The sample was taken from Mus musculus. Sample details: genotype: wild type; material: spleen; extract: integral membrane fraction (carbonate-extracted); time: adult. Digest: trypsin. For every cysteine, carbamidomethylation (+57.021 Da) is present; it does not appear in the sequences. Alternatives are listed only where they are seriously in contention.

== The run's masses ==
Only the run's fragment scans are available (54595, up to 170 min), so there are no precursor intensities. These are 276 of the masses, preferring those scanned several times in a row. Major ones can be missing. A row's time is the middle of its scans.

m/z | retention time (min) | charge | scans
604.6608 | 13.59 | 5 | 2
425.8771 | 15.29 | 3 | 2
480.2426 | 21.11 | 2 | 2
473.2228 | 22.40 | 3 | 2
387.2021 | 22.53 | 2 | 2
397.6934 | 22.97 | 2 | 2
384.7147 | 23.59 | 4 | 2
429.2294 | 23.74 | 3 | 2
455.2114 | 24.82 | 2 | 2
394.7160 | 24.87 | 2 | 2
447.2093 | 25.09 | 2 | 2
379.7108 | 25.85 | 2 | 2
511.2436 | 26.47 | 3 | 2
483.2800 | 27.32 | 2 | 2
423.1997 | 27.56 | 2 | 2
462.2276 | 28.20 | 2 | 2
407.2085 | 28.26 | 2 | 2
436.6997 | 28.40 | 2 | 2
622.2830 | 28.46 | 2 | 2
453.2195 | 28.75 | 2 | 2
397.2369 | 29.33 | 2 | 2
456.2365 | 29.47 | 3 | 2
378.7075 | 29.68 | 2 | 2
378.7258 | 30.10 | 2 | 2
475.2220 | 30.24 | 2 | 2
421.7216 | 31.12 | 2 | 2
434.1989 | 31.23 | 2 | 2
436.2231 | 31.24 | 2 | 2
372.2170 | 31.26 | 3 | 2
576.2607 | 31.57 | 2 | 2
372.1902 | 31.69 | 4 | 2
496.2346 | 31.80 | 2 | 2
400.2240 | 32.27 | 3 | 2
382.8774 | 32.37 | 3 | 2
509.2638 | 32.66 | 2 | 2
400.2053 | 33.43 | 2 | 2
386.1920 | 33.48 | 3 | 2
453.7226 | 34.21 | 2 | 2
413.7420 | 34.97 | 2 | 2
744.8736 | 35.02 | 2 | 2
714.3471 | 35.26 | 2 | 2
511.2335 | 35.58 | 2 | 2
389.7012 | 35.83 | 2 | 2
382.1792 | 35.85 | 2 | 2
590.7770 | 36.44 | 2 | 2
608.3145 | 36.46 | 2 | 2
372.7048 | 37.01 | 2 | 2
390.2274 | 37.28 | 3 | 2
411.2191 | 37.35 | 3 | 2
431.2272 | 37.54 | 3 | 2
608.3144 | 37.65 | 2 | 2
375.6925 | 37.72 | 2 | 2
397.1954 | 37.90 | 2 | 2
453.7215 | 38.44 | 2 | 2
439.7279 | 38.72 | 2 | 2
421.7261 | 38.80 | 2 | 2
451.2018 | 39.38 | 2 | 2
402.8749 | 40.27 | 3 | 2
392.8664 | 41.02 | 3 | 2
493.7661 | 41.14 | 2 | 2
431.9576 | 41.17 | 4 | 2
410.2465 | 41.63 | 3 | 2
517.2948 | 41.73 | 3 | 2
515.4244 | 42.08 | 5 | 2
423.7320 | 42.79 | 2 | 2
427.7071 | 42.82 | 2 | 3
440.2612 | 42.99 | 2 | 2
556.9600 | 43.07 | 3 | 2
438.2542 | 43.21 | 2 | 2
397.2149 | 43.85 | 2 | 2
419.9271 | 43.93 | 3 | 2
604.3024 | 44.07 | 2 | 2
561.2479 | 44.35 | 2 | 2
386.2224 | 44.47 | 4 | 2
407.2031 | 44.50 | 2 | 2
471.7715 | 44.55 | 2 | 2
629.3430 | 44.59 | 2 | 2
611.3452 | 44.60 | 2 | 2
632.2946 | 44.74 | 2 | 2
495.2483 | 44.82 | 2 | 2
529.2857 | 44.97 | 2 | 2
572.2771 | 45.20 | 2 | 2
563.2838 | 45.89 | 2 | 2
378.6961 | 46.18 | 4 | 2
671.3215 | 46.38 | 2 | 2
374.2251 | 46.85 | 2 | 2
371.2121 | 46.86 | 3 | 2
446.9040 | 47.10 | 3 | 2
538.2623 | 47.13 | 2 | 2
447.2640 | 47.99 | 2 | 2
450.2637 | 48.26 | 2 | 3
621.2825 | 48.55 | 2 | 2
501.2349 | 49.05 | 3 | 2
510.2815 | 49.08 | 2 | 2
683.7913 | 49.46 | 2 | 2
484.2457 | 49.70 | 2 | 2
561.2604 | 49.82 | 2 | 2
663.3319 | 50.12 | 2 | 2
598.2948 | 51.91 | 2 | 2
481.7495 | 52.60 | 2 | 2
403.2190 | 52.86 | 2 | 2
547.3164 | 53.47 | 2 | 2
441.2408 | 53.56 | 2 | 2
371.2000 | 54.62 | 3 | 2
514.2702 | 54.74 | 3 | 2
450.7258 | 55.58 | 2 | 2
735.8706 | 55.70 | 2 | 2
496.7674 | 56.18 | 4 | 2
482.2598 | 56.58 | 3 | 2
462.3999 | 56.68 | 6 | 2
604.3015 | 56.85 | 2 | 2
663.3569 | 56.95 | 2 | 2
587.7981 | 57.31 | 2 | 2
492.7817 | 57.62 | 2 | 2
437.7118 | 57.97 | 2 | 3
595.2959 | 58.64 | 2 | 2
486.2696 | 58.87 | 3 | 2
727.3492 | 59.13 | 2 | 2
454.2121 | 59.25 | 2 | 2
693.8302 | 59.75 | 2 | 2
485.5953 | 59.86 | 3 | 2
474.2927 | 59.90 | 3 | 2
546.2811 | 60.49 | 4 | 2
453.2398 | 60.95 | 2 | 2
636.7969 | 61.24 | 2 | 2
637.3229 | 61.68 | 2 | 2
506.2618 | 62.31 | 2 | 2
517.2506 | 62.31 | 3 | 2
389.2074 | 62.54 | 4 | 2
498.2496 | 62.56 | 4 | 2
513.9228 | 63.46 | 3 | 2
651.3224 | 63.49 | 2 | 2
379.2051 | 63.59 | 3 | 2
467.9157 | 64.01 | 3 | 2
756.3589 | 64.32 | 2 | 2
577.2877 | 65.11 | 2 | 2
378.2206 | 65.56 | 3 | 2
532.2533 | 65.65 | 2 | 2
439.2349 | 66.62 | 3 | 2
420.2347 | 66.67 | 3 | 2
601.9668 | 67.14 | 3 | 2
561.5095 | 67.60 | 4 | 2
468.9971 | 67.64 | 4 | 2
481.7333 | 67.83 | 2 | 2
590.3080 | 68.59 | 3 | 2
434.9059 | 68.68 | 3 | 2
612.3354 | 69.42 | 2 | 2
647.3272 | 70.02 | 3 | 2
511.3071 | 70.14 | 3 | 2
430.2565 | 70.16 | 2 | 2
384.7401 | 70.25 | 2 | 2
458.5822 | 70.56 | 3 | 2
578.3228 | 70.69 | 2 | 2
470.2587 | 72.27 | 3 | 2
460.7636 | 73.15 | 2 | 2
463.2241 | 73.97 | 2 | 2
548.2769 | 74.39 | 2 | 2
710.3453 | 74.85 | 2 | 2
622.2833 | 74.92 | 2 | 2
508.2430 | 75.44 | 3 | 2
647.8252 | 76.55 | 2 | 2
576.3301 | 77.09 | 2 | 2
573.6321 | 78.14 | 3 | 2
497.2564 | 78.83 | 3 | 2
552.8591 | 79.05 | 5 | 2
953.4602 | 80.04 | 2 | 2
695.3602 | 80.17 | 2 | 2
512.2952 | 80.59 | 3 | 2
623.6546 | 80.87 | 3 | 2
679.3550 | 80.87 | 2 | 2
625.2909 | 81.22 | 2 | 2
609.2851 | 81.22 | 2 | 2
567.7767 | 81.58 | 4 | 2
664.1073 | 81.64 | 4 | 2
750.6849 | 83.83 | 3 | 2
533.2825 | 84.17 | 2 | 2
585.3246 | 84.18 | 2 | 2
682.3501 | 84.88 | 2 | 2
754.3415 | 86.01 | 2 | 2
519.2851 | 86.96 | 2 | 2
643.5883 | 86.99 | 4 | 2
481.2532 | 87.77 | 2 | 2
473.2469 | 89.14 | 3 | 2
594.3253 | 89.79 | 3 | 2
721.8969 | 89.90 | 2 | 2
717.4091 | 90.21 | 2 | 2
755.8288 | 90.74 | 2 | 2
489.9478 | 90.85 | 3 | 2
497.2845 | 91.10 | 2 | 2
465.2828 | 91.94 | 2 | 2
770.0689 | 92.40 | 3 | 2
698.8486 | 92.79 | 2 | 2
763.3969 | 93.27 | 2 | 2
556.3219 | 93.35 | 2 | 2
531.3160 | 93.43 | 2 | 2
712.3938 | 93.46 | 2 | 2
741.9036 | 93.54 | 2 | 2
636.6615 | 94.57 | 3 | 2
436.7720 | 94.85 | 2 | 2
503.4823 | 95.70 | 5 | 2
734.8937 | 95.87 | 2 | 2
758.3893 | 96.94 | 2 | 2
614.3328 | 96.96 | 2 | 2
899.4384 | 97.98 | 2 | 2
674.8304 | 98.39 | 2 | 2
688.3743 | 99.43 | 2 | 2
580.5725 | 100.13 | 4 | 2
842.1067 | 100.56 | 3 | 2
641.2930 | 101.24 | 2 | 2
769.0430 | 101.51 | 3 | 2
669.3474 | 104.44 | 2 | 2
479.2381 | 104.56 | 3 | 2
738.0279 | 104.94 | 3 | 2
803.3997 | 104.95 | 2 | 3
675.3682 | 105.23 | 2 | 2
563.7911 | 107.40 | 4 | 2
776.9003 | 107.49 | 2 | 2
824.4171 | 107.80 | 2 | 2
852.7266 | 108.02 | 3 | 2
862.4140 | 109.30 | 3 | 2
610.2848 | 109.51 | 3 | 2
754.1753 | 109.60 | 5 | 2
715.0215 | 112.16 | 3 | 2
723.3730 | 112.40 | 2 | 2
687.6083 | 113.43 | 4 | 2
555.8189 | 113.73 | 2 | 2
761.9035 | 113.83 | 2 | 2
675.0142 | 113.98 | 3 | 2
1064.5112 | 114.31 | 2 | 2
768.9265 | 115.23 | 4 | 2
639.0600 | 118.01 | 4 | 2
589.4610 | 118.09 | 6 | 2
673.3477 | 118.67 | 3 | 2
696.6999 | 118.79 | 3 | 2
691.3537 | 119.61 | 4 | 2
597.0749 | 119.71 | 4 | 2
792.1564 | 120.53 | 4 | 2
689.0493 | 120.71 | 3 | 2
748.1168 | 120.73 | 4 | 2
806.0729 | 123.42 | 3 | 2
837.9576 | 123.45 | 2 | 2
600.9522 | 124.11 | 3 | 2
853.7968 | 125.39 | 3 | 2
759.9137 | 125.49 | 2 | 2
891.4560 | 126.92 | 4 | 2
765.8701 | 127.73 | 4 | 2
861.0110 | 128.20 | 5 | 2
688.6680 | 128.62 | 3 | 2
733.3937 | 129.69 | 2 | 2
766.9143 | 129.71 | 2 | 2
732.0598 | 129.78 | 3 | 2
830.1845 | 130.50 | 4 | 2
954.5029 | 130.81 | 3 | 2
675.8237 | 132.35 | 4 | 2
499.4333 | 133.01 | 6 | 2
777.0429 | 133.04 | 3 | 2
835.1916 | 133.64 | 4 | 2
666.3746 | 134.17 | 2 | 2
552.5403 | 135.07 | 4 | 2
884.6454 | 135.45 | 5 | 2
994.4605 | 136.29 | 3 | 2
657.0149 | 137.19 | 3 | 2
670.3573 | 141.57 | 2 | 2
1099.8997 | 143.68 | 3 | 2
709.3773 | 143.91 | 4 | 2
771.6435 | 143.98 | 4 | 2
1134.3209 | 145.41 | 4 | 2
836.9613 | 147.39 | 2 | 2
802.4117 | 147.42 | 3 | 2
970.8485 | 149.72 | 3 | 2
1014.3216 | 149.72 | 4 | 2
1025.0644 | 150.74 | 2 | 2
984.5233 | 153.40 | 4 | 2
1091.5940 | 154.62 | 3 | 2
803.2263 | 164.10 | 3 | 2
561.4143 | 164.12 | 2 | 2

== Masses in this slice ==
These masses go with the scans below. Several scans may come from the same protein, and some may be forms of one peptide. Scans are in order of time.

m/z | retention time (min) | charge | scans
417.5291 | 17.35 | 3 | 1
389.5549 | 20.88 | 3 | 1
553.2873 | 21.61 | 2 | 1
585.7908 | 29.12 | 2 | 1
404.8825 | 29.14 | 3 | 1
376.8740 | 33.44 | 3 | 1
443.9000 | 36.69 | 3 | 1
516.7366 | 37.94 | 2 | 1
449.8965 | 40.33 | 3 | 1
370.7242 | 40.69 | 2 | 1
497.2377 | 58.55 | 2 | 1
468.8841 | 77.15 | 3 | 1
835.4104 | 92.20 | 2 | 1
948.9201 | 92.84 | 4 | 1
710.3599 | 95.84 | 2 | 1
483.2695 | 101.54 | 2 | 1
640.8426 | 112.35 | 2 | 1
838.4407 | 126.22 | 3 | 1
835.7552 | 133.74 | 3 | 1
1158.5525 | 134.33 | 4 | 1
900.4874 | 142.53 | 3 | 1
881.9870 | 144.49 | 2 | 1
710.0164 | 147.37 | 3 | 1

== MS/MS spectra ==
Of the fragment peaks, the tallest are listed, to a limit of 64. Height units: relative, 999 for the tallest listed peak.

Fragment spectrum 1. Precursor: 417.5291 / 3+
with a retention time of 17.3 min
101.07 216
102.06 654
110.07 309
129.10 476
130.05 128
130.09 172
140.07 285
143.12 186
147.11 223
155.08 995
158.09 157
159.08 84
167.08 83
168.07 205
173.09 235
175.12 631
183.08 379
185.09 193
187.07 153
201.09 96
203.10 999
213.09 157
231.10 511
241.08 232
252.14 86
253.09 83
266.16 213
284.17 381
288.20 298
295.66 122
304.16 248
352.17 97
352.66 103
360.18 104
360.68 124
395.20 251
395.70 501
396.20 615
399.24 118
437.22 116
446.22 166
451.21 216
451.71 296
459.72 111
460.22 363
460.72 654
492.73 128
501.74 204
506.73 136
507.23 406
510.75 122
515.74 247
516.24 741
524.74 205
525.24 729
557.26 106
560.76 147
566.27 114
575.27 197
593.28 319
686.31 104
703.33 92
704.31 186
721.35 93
What each peak is:
mz,ion
101.07,immonium Q
102.06,immonium E
110.07,immonium H
129.10,y_1-H2O
130.09,y_1-NH3
147.11,y_1
203.10,a_2
213.09,b_2-H2O
231.10,b_2
266.16,y_2-H2O
284.17,y_2
352.17,y_6-H2O++
352.66,y_6-NH3++
437.22,y_8-H2O++
446.22,y_8++
501.74,y_9-H2O++
510.75,y_9++
566.27,y_10-H2O++
575.27,y_10++
593.28,y_5
703.33,y_6-H2O
704.31,y_6-NH3
721.35,y_6
Shortlist:
#1 TEEGLQGHDHK | 99%
Protein: Complex I intermediate-associated protein 30, mitochondrial (Ndufaf1, Q9CWX2)

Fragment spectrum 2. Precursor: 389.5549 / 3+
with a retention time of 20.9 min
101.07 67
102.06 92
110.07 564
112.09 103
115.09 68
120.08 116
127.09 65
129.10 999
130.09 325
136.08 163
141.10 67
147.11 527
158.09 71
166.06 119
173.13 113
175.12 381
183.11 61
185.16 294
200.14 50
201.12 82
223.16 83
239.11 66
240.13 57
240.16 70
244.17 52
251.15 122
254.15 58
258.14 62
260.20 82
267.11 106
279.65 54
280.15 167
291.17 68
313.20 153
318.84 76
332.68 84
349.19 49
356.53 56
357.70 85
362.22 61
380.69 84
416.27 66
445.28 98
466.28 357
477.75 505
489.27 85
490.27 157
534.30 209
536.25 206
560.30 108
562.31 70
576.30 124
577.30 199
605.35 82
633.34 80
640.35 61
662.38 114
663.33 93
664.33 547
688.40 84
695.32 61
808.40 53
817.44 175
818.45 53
What each peak is:
mz,ion
101.07,immonium Q
102.06,immonium E
110.07,immonium H
129.10,y_1-H2O
130.09,y_1-NH3
147.11,y_1
185.16,a_2
240.13,b_4++
260.20,y_2
318.84,y_8+++
356.53,y_9+++
445.28,y_4
477.75,y_8++
534.30,y_9++
560.30,y_5
688.40,y_6
817.44,y_7
Shortlist:
#1 VIHEKDGQIK | 99%
Protein: Kinectin (Ktn1, Q61595)

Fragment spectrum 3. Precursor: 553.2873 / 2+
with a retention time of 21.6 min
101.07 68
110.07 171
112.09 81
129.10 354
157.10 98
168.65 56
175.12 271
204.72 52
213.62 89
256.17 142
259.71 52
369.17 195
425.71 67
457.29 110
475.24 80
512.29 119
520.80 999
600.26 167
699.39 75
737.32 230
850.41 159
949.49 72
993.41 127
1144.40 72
What each peak is:
mz,ion
101.07,immonium Q
110.07,immonium H
112.09,immonium R-NH3
129.10,a_2
157.10,b_2
175.12,y_1
256.17,b_3
369.17,y_5++
425.71,y_6++
475.24,y_7++
600.26,y_4
737.32,y_5
850.41,y_6
949.49,y_7
Shortlist:
#1 GVVIHCQHR | 99%
Protein: Polyprenal reductase (Srd5a3, Q9WUP4)

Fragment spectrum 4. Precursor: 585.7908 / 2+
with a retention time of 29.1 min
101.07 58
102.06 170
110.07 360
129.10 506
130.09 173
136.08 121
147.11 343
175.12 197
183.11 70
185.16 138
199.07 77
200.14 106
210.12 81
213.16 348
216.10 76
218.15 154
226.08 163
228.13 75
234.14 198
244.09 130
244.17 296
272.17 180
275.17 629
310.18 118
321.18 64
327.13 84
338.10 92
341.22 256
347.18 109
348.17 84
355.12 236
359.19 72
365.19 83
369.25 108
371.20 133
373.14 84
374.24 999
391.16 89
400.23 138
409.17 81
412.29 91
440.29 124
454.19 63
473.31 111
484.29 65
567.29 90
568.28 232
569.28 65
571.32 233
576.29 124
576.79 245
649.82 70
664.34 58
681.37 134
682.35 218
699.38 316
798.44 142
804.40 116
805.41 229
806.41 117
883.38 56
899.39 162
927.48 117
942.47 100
What each peak is:
mz,ion
101.07,immonium Q
102.06,a_1
110.07,immonium H
129.10,y_1-H2O
130.09,y_1-NH3
147.11,y_1
216.10,a_2
226.08,b_2-H2O
234.14,y_2
244.09,b_2
355.12,b_3-H2O
371.20,y_3
373.14,b_3
454.19,b_4-H2O
484.29,y_4
571.32,y_5
576.79,p-H2O++
681.37,y_6-H2O
682.35,y_6-NH3
699.38,y_6
798.44,y_7
927.48,y_8
Shortlist:
#1 ENEVQSLHSK | 99%
Protein: Kinectin (Ktn1, Q61595)

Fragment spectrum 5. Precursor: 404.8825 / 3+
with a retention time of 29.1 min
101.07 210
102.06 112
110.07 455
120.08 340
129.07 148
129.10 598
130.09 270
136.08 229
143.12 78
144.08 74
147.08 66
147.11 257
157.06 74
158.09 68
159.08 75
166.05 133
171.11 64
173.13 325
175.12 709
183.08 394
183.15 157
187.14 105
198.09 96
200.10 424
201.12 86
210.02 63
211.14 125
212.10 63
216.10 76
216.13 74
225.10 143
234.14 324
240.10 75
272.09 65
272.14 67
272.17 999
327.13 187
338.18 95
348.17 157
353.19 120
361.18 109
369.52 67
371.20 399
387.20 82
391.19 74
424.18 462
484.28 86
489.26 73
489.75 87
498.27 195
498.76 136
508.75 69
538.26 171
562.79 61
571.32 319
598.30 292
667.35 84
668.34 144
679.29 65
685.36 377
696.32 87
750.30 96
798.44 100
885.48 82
What each peak is:
mz,ion
101.07,immonium Q
110.07,immonium H
129.10,y_1-H2O
130.09,y_1-NH3
147.11,y_1
183.08,b_2-NH3
200.10,b_2
216.13,y_2-H2O
234.14,y_2
338.18,int(SIH)
353.19,y_3-H2O
371.20,y_3
484.28,y_4
498.27,y_9-H2O++
498.76,y_9-NH3++
562.79,y_10-NH3++
571.32,y_5
667.35,y_6-H2O
668.34,y_6-NH3
685.36,y_6
885.48,y_8
Shortlist:
#1 AQQSLNSIHSK | 99%
Protein: Kinectin (Ktn1, Q61595)

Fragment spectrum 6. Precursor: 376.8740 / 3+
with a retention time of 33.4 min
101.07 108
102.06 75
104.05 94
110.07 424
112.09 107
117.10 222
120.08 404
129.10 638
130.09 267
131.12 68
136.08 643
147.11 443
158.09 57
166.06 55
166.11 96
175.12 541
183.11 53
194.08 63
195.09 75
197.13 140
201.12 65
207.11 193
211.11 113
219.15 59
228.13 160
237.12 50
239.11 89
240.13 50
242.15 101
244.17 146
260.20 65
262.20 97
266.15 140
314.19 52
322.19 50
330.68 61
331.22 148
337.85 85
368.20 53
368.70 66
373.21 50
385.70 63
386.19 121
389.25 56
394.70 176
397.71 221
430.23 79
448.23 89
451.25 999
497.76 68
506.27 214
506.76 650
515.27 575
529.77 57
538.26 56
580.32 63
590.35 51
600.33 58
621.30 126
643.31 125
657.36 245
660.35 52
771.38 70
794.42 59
What each peak is:
mz,ion
101.07,immonium Q
102.06,immonium E
112.09,immonium R-NH3
158.09,y_1-NH3
166.11,y_2++
175.12,y_1
211.11,b_2-NH3
228.13,b_2
242.15,int(QL)
266.15,y_4++
314.19,y_2-NH3
330.68,y_5++
331.22,y_2
385.70,y_6-H2O++
386.19,y_6-NH3++
394.70,y_6++
451.25,y_7++
506.27,y_8-H2O++
506.76,y_8-NH3++
515.27,y_8++
643.31,y_5-NH3
660.35,y_5
Shortlist:
#1 VQLQEAERR | 99%
Protein: Kinectin (Ktn1, Q61595)

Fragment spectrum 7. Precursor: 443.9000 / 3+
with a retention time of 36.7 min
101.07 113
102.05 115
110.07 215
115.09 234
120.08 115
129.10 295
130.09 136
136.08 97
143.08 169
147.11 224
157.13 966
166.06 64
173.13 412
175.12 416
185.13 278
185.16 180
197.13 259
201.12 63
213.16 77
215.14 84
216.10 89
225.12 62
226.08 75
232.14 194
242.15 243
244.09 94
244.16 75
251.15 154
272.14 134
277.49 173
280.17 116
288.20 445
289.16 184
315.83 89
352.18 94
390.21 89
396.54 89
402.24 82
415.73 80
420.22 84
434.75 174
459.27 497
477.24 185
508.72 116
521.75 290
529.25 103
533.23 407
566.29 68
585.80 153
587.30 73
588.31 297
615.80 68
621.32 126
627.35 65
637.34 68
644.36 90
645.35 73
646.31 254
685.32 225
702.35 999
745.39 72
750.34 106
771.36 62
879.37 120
What each peak is:
mz,ion
102.05,immonium E
115.09,a_2
143.08,b_2
175.12,y_1
280.17,y_4++
288.20,y_2
396.54,y_9+++
415.73,y_6++
420.22,y_10+++
521.75,b_9++
529.25,y_8-NH3++
585.80,y_9-NH3++
621.32,y_10-NH3++
771.36,b_7
Shortlist:
#1 AALEDRDRDLR | 99%
Protein: a variant or close relative of Kinectin (Ktn1, Q61595)

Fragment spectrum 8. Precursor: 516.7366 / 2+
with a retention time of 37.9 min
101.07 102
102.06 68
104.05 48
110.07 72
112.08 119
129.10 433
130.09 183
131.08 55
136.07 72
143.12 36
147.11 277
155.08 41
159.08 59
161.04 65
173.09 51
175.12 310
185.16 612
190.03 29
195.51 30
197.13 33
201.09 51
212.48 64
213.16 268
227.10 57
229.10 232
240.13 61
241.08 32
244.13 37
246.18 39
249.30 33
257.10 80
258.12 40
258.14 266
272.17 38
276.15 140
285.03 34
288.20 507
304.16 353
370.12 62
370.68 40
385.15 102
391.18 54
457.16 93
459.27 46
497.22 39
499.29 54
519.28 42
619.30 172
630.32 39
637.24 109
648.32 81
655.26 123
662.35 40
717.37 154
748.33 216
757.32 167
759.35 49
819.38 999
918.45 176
What each peak is:
mz,ion
102.06,immonium E
129.10,y_1-H2O
130.09,y_1-NH3
147.11,y_1
258.14,y_2-H2O
276.15,y_2
385.15,b_3
391.18,y_3
519.28,y_4
630.32,y_5-H2O
648.32,y_5
757.32,b_6
759.35,y_6
Shortlist:
#1 CIQ[-17.0265]EKDEK | 65%
Protein: Kinectin (Ktn1, Q61595), if the peptide is right

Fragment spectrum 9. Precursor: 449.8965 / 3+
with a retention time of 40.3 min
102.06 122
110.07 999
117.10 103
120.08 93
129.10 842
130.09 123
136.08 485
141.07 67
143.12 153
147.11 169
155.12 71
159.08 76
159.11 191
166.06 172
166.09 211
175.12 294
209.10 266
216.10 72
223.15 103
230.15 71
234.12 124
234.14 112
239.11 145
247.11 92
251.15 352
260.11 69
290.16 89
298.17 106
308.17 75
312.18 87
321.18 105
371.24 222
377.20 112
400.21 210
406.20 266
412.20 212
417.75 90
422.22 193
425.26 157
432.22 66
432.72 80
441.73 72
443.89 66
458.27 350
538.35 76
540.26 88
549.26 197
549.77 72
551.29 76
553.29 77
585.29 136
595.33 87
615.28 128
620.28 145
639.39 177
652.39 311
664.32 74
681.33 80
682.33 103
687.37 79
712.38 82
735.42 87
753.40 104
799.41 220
What each peak is:
mz,ion
102.06,immonium E
110.07,immonium H
175.12,y_1
223.15,a_2
251.15,b_2
298.17,y_5++
371.24,y_3
377.20,y_7++
412.20,y_11+++
432.72,y_8-H2O++
441.73,y_8++
443.89,p-H2O+++
458.27,y_4
540.26,y_10-H2O++
595.33,y_5
753.40,y_7
Shortlist:
#1 LHTNEGTHSPVR | 99%
Protein: Solute carrier family 25 member 35 (Slc25a35, Q5SWT3)

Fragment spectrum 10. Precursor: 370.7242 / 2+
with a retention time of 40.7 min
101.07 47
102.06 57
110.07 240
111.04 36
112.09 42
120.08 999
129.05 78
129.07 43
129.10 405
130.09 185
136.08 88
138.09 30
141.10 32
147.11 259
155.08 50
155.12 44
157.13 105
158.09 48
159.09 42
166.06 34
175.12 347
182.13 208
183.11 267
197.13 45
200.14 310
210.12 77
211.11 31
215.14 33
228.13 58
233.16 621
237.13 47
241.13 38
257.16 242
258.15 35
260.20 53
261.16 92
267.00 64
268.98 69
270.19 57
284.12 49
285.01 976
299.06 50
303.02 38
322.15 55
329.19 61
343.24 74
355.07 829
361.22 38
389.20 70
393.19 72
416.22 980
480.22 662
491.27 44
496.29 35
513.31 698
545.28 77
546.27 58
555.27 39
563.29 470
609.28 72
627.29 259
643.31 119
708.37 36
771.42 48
What each peak is: none
Shortlist: no peptide assigned

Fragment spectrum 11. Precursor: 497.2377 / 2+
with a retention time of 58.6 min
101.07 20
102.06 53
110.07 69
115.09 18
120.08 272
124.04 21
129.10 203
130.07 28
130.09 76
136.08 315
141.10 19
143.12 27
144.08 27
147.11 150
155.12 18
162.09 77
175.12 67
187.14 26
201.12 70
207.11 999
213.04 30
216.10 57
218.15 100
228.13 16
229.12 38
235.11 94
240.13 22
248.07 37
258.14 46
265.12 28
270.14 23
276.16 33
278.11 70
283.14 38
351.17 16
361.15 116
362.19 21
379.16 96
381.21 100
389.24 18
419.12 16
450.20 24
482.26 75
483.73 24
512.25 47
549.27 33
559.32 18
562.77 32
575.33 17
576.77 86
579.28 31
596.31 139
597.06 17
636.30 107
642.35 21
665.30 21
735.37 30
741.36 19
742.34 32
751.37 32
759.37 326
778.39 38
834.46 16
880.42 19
What each peak is:
mz,ion
120.08,immonium F
129.10,y_1-H2O
130.09,y_1-NH3
136.08,immonium Y
147.11,y_1
201.12,y_2-NH3
207.11,a_2
216.10,int(NT)
218.15,y_2
235.11,b_2
265.12,int(TY)
278.11,int(YN)
361.15,int(YNT-H2O)
379.16,int(YNT)
381.21,y_3
450.20,int(NTYA)
482.26,y_4
579.28,y_5-NH3
596.31,y_5
741.36,y_6-H2O
742.34,y_6-NH3
759.37,y_6
Shortlist:
#1 SFYNTYAK | 99%
Protein: Solute carrier family 25 member 35 (Slc25a35, Q5SWT3)

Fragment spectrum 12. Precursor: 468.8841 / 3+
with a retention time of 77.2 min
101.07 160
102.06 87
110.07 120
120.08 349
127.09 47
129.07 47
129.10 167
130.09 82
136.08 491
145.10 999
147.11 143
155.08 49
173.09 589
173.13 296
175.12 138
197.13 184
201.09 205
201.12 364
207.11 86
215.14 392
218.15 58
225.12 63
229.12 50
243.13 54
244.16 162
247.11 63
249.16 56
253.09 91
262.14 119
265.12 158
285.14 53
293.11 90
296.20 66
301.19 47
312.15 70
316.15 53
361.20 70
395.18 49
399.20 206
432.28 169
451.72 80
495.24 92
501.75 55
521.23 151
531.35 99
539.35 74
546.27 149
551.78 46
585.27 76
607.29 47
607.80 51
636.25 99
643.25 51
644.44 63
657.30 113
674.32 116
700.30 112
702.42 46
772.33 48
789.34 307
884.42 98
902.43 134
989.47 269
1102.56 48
What each peak is:
mz,ion
102.06,immonium E
110.07,immonium H
136.08,immonium Y
175.12,y_1
201.12,a_2
229.12,b_2
521.23,b_4
585.27,y_5
700.30,y_6
884.42,y_8
Shortlist:
#1 DLYEAIDSEGHR | 90%
Protein: Small integral membrane protein 8 (Smim8, Q9CQQ0)
Likely interfering peptide: TAELSLDQFHDK/3 at m/z 468.56, with y_1 147.11, b_2 173.09, y_2 262.14, y_3 399.20, y_4 546.27, y_5 674.32, y_8 989.47, y_9 1102.56

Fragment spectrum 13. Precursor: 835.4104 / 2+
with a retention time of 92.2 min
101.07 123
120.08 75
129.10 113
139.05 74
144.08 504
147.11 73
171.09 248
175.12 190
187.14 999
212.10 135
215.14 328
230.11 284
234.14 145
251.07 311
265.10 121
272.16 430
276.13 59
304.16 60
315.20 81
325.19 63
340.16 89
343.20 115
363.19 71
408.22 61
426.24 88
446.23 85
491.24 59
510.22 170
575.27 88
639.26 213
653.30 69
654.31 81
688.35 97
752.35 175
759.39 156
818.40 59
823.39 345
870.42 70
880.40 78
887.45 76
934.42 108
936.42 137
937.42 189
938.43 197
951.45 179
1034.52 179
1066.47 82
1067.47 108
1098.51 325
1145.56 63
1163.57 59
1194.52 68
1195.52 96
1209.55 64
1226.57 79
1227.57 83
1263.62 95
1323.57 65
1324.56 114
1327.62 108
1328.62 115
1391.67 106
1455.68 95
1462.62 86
What each peak is:
mz,ion
101.07,immonium Q
120.08,immonium F
129.10,y_1-H2O
147.11,y_1
187.14,a_2
212.10,int(TQ-H2O)
215.14,b_2
230.11,int(TQ)
234.14,y_2
272.16,b_3
276.13,int(QF)
315.20,a_4
325.19,b_4-H2O
343.20,b_4
363.19,y_3
426.24,b_5-H2O
446.23,y_4-CH4SO
510.22,y_4
575.27,y_5-CH4SO
639.26,y_5
752.35,y_6
759.39,y_7-CH4SO
823.39,y_7
887.45,y_8-CH4SO
934.42,y_8-NH3
951.45,y_8
1034.52,y_9-CH4SO
1098.51,y_9
1209.55,y_10-NH3
1226.57,y_10
1227.57,y_10 iso1
1263.62,y_11-CH4SO
1327.62,y_11
1328.62,y_11 iso1
1391.67,y_13-CH4SO
1455.68,y_13
Shortlist:
#1 TLGATQFQALEM[+15.9949]ESK | 99%
Protein: Polyprenal reductase (Srd5a3, Q9WUP4)

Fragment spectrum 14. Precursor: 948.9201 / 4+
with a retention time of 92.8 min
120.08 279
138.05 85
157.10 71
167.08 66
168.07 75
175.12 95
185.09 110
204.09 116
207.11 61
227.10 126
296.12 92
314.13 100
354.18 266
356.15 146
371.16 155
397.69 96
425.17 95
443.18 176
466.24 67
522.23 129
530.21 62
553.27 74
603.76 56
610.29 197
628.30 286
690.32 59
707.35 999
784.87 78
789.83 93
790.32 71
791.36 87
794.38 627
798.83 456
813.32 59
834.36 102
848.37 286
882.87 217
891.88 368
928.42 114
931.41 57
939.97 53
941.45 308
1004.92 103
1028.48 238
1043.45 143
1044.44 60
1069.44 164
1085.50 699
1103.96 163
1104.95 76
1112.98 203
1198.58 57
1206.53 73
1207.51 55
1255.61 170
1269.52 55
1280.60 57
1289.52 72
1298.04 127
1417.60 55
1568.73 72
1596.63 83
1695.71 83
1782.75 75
What each peak is:
mz,ion
120.08,immonium F
157.10,int(SP-CO)
167.08,int(SP-H2O)
175.12,y_1
185.09,int(SP)
227.10,int(PE)
296.12,int(SPE-H2O)
314.13,int(SPE)
354.18,y_6++
356.15,int(PEE)
371.16,int(PSEG)
397.69,y_7++
443.18,int(SPEE)
466.24,y_3
522.23,b_8++
553.27,y_4
603.76,b_9++
610.29,y_5
628.30,b_5
690.32,y_6-NH3
707.35,y_6
784.87,y_15++
789.83,b_13-H2O++
790.32,b_13-NH3++
791.36,b_6
794.38,y_7
798.83,b_13++
848.37,b_14++
882.87,b_15-H2O++
891.88,b_15++
928.42,b_7
931.41,b_16-H2O++
941.45,y_8
1004.92,b_17++
1028.48,y_9
1043.45,b_8
1069.44,b_18++
1085.50,y_10
1103.96,b_19-H2O++
1112.98,b_19++
1198.58,y_11
1206.53,b_9
1255.61,y_12
1269.52,b_22++
1289.52,b_23-NH3++
1298.04,b_23++
1417.60,b_26-H2O++
1568.73,y_15
1596.63,b_13
1695.71,b_14
1782.75,b_15
Shortlist:
#1 LRNEDYHDYSSTDVSPEESPSEGLGSFSPGSYQR | 99%
Protein: Proton-coupled amino acid transporter 1 (Slc36a1, Q8K4D3)

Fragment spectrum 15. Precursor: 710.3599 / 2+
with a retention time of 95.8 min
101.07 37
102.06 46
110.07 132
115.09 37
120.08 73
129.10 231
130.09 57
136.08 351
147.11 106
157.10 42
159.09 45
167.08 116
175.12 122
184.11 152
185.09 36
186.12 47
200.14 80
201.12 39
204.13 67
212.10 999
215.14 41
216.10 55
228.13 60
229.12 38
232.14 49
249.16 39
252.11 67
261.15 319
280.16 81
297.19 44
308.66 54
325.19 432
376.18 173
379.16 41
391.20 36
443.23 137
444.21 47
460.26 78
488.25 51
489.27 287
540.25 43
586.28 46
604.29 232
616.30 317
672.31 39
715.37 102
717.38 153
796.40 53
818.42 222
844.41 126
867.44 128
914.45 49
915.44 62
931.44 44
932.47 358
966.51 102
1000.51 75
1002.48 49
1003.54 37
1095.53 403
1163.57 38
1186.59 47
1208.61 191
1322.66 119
What each peak is:
mz,ion
101.07,immonium Q
102.06,immonium E
120.08,immonium F
129.10,y_1-H2O
130.09,y_1-NH3
147.11,y_1
157.10,a_2
167.08,b_2-H2O
185.09,b_2
186.12,y_2-H2O
204.13,y_2
261.15,y_3
443.23,y_9-H2O++
489.27,y_5
586.28,y_6-H2O
604.29,y_6
616.30,b_6
715.37,b_7
931.44,b_9
1322.66,y_13
Shortlist:
#1 PSGQFVVTDVEGGK | 99%
Protein: E3 ubiquitin-protein ligase TRIM32 (Trim32, Q8CH72)

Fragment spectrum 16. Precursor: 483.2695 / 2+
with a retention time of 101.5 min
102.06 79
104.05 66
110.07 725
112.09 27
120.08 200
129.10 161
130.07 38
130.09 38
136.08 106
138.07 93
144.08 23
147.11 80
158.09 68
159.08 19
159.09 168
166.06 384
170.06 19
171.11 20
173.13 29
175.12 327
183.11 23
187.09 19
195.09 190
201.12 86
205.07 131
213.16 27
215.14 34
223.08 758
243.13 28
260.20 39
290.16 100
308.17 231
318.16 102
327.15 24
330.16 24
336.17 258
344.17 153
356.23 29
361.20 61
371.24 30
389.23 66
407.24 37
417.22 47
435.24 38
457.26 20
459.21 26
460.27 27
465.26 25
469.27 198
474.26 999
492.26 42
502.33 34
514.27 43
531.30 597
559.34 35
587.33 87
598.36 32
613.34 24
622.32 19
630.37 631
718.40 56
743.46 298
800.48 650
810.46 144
What each peak is:
mz,ion
110.07,immonium H
112.09,immonium R-NH3
138.07,a_1
158.09,y_1-NH3
159.09,immonium W
166.06,b_1
171.11,int(GL)
175.12,y_1
195.09,a_2
205.07,b_2-H2O
223.08,b_2
308.17,a_3
318.16,b_3-H2O
336.17,b_3
344.17,y_2-NH3
361.20,y_2
407.24,a_4
417.22,b_4-H2O
435.24,b_4
457.26,y_3-NH3
474.26,p-H2O++
492.26,b_5
531.30,y_4
587.33,b_6-H2O
613.34,y_5-NH3
630.37,y_5
743.46,y_6
800.48,y_7
Shortlist:
#1 [+27.9949]-HGLVGLWR | 90%
Protein: Solute carrier family 25 member 35 (Slc25a35, Q5SWT3)

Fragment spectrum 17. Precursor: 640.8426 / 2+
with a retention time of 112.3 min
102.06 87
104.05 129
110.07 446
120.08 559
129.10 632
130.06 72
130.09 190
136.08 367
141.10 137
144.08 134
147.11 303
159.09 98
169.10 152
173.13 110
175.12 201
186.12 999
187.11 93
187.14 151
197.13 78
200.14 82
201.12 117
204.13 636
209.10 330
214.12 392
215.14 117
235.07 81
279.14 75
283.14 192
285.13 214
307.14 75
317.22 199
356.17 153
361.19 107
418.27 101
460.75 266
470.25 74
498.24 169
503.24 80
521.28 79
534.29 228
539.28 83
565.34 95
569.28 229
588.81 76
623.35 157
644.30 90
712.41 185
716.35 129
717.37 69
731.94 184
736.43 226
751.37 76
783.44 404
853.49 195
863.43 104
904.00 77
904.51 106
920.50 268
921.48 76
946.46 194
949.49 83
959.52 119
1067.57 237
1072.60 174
What each peak is:
mz,ion
110.07,immonium H
120.08,immonium F
129.10,y_1-H2O
130.09,y_1-NH3
147.11,y_1
186.12,a_2
187.11,y_2-NH3
187.14,int(TI-CO)
197.13,int(TI-H2O)
204.13,y_2
209.10,int(HA)
214.12,b_2
215.14,int(TI)
285.13,int(FH)
317.22,y_3
356.17,int(FHA)
361.19,b_3
418.27,y_4
460.75,y_8++
498.24,b_4
503.24,int(FHAF)
534.29,y_9++
539.28,b_9++
565.34,y_5
569.28,b_5
712.41,y_6
716.35,b_6
783.44,y_7
920.50,y_8
946.46,b_8-H2O
1067.57,y_9
Shortlist:
#1 NVFHAFFTIGK | 99%
Protein: Solute carrier family 25 member 35 (Slc25a35, Q5SWT3)

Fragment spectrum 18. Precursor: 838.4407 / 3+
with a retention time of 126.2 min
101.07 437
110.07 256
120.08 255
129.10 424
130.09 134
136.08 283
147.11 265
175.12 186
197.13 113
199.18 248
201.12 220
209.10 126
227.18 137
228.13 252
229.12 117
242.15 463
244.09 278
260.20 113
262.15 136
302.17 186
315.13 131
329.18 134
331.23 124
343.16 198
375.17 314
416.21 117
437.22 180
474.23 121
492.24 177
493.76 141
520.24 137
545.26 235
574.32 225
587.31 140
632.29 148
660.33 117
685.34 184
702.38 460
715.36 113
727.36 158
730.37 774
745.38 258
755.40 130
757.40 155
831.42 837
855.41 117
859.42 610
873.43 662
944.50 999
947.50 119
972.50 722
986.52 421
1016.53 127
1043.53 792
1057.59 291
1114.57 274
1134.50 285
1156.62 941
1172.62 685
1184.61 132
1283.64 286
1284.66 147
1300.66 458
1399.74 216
What each peak is:
mz,ion
101.07,immonium Q
129.10,y_1-H2O
130.09,y_1-NH3
147.11,y_1
199.18,int(IL-CO)
201.12,int(SL)
227.18,int(IL)
228.13,int(QV)
229.12,int(DI)
242.15,int(LQ)
244.09,int(QD)
260.20,y_2
315.13,int(NEA)
329.18,int(SLQ)
331.23,y_3
343.16,int(VQD)
416.21,b_4
437.22,b_8++
493.76,b_9++
545.26,b_5
574.32,y_5
632.29,b_6
702.38,y_6
727.36,b_7-H2O
745.38,b_7
755.40,y_13-H2O++
831.42,y_7
855.41,b_8-H2O
873.43,b_8
944.50,y_8
986.52,b_9
1057.59,y_9
1114.57,b_10
1172.62,y_10
1283.64,y_11-NH3
1300.66,y_11
1399.74,y_12
Shortlist:
#1 ASKEESLQIQVQDILEQNEALK | 99%
Protein: Kinectin (Ktn1, Q61595)

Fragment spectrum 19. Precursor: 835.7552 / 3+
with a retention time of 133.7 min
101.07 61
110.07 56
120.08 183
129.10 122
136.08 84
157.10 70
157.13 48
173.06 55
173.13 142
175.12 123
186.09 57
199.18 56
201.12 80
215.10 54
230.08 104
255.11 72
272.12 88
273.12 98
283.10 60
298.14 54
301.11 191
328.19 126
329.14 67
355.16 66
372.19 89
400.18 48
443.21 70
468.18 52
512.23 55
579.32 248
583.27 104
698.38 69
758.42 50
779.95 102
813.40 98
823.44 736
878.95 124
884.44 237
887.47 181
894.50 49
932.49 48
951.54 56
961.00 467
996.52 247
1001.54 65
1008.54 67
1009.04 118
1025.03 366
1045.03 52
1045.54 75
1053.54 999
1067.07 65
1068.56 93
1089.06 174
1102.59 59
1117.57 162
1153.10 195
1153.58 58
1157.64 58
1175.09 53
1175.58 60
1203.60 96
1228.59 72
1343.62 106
What each peak is:
mz,ion
101.07,immonium Q
120.08,immonium F
129.10,a_2
136.08,immonium Y
157.10,b_2
173.06,int(GD)
173.13,int(SL-CO)
175.12,y_1
186.09,int(GAG)
201.12,int(SL)
230.08,int(GDG)
272.12,b_3
301.11,int(GDGA)
329.14,b_4
372.19,a_5
400.18,b_5
579.32,y_9++
823.44,y_13++
878.95,y_14-NH3++
887.47,y_14++
961.00,y_15++
996.52,y_16++
1025.03,y_17++
1045.03,y_18-NH3++
1045.54,y_18-NH3++ iso1
1053.54,y_18++
1089.06,y_19++
1117.57,y_20++
1157.64,y_9
1175.09,y_21++
1203.60,y_22++
Shortlist:
#1 VGDGAGGAFQPYLDSLRQELQQR | 99%
Protein: Signal recognition particle receptor subunit beta (Srprb, P47758)

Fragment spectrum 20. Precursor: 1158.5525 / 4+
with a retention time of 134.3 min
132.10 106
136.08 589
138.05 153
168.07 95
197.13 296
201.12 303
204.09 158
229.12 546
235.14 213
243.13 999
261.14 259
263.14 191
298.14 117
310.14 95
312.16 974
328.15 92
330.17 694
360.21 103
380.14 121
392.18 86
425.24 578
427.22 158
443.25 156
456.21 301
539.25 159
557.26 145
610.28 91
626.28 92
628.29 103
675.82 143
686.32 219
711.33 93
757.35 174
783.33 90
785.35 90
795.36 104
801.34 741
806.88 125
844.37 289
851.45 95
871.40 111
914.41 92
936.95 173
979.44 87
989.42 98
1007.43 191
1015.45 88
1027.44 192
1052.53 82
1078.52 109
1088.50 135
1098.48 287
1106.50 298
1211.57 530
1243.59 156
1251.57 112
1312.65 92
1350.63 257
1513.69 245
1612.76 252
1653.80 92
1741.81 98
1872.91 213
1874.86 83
What each peak is:
mz,ion
136.08,immonium Y
201.12,a_2
229.12,b_2
425.24,b_4
936.95,y_15++
1078.52,b_9
1872.91,y_15
Shortlist:
#1 IDPVLYM[+15.9949]TEWFMCIFARTLPWASVLRVWDMFFCEGVK selected as M+1 | 20%
#2 IDPVLYMTEWFMCIFARTLPWASVLRVWDM[+15.9949]FFCEGVK selected as M+1 | 5%
#3 IDPVLYMTEWFM[+15.9949]CIFARTLPWASVLRVWDMFFCEGVK selected as M+1 | 5%
These differ only in where the modification sits.
Protein: TBC1 domain family member 10B (Tbc1d10b, Q8BHL3), if the peptide is right

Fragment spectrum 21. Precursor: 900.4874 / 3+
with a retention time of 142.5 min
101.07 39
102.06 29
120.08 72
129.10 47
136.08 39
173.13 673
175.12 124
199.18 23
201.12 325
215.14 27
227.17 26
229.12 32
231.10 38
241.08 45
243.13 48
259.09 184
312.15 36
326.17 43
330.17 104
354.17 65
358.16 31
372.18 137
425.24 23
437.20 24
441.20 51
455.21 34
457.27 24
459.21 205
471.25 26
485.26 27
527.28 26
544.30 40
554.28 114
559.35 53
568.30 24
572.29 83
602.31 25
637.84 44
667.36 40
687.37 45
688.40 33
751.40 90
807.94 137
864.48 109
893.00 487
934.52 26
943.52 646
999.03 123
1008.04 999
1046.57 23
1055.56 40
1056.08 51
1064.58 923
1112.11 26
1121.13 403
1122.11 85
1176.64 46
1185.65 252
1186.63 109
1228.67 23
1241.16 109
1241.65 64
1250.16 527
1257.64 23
What each peak is:
mz,ion
101.07,immonium Q
102.06,immonium E
173.13,a_2
175.12,y_1
199.18,int(LL-CO)
201.12,b_2
215.14,int(EL-CO)
227.17,int(LL)
229.12,int(VE)
231.10,int(ET)
241.08,int(EE-H2O)
243.13,int(EL)
259.09,int(EE)
312.15,b_3-H2O
330.17,b_3
354.17,int(EEL-H2O)
358.16,int(VEE)
372.18,int(EEL)
441.20,b_4-H2O
457.27,int(LLET)
459.21,b_4
485.26,int(EELL)
544.30,a_5
554.28,b_5-H2O
559.35,y_5
572.29,b_5
602.31,y_10++
637.84,y_11++
667.36,b_6-H2O
687.37,y_12++
688.40,y_6
751.40,y_13++
807.94,y_14++
864.48,y_15++
893.00,y_16++
934.52,y_17-H2O++
943.52,y_17++
999.03,y_18-H2O++
1008.04,y_18++
1056.08,y_19-NH3++
1064.58,y_19++
1112.11,y_20-H2O++
1121.13,y_20++
1176.64,y_21-H2O++
1185.65,y_21++
1241.16,y_22-H2O++
1241.65,y_22-NH3++
1250.16,y_22++
1257.64,y_11-NH3
Shortlist:
#1 TVEELLETGLIQVATREEELSAIR | 99%
Protein: Kinectin (Ktn1, Q61595)

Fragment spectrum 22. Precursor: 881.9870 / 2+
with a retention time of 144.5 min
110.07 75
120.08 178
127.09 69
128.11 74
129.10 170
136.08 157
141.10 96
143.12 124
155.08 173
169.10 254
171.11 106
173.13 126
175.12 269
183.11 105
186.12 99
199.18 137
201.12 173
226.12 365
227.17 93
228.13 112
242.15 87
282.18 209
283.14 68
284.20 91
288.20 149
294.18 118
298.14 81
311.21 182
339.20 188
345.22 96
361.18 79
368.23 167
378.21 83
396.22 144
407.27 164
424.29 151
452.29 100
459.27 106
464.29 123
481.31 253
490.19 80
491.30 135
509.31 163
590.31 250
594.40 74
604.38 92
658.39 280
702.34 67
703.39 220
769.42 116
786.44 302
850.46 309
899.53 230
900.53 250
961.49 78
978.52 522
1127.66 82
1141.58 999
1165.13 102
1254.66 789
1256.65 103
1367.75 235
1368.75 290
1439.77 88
What each peak is:
mz,ion
120.08,immonium F
127.09,int(GP-CO)
136.08,immonium Y
141.10,int(PA-CO)
143.12,a_2
155.08,int(GP)
169.10,int(PA)
171.11,b_2
175.12,y_1
199.18,int(LL-CO)
226.12,int(GPA)
227.17,int(LL)
228.13,b_3
282.18,int(PAL)
288.20,y_2
339.20,int(LGPA)
345.22,y_3
368.23,a_5
378.21,b_5-H2O
396.22,b_5
459.27,y_4
481.31,a_6
491.30,b_6-H2O
509.31,b_6
590.31,y_5
604.38,b_7-H2O
703.39,y_6
850.46,y_7
961.49,y_8-NH3
978.52,y_8
1141.58,y_9
1254.66,y_10
1367.75,y_11
1368.75,y_11 iso1
Shortlist:
#1 GLGPALLYQFLMNGIR | 99%
Protein: Solute carrier family 25 member 35 (Slc25a35, Q5SWT3)

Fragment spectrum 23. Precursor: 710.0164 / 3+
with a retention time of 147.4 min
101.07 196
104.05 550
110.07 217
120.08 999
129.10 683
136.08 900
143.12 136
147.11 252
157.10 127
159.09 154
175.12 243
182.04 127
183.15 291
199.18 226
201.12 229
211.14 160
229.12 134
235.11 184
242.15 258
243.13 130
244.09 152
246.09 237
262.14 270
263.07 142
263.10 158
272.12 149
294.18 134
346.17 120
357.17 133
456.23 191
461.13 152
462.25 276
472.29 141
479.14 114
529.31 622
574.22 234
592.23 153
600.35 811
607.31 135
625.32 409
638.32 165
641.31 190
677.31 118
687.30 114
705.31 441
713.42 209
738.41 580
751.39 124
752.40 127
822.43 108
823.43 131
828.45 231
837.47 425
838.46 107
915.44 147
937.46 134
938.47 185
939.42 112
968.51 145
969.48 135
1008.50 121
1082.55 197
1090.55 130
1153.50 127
What each peak is:
mz,ion
104.05,immonium M
129.10,y_1-H2O
136.08,immonium Y
147.11,y_1
262.14,y_2
263.07,b_2
456.23,int(PLMN)
461.13,b_4-H2O
462.25,y_4
479.14,b_4
574.22,b_5-H2O
592.23,b_5
607.31,y_5-H2O
625.32,y_5
641.31,b_6-CH4SO
687.30,b_6-H2O
705.31,b_6
738.41,y_6
837.47,y_7
915.44,b_8
968.51,y_8
1082.55,y_9
Shortlist:
#1 DM[+15.9949]ESLLPLMNMVIYSIDK | 99%
Protein: PAT complex subunit CCDC47 (Ccdc47, Q9D024)

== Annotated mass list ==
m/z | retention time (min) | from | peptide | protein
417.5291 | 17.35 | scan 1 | TEEGLQGHDHK | Ndufaf1
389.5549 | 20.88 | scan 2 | VIHEKDGQIK | Ktn1
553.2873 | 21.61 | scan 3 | GVVIHCQHR | Srd5a3
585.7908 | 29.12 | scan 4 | ENEVQSLHSK | Ktn1
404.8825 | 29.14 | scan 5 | AQQSLNSIHSK | Ktn1
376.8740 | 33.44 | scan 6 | VQLQEAERR | Ktn1
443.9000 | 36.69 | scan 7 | AALEDRDRDLR | a variant or close relative of Ktn1
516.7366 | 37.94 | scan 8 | CIQ[-17.0265]EKDEK (uncertain) | Ktn1, if the peptide is right
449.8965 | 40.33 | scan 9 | LHTNEGTHSPVR | Slc25a35
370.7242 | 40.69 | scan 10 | unknown | -
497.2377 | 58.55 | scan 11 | SFYNTYAK | Slc25a35
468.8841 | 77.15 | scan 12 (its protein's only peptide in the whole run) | DLYEAIDSEGHR | Smim8 (rests on one peptide)
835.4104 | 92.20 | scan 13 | TLGATQFQALEM[+15.9949]ESK | Srd5a3
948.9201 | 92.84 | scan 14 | LRNEDYHDYSSTDVSPEESPSEGLGSFSPGSYQR | Slc36a1
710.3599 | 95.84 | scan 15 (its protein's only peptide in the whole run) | PSGQFVVTDVEGGK | Trim32 (rests on one peptide)
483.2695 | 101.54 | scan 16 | [+27.9949]-HGLVGLWR | Slc25a35
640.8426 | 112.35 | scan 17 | NVFHAFFTIGK | Slc25a35
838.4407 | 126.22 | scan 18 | ASKEESLQIQVQDILEQNEALK | Ktn1
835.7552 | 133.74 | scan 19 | VGDGAGGAFQPYLDSLRQELQQR | Srprb
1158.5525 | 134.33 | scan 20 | IDPVLYM[+15.9949]TEWFMCIFARTLPWASVLRVWDMFFCEGVK selected as M+1 (only a guess) | Tbc1d10b, if the peptide is right
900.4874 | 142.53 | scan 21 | TVEELLETGLIQVATREEELSAIR | Ktn1
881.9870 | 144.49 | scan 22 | GLGPALLYQFLMNGIR | Slc25a35
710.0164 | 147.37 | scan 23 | DM[+15.9949]ESLLPLMNMVIYSIDK | Ccdc47

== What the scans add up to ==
- Scans 2, 4, 5, 6, 7, 18 and 21: 7 peptides of Kinectin (Ktn1, Q61595) or of its close relatives. Scan 8 may belong here too.
- Scans 3 and 13: 2 peptides of Polyprenal reductase (Srd5a3, Q9WUP4). These scans cover residues 114-128 and 245-253 of its 330 residues.
- Scans 9, 11, 16, 17 and 22: 5 peptides of Solute carrier family 25 member 35 (Slc25a35, Q5SWT3). These scans cover residues 45-55, 65-80, 93-104, 160-167 and 293-300 of its 300 residues.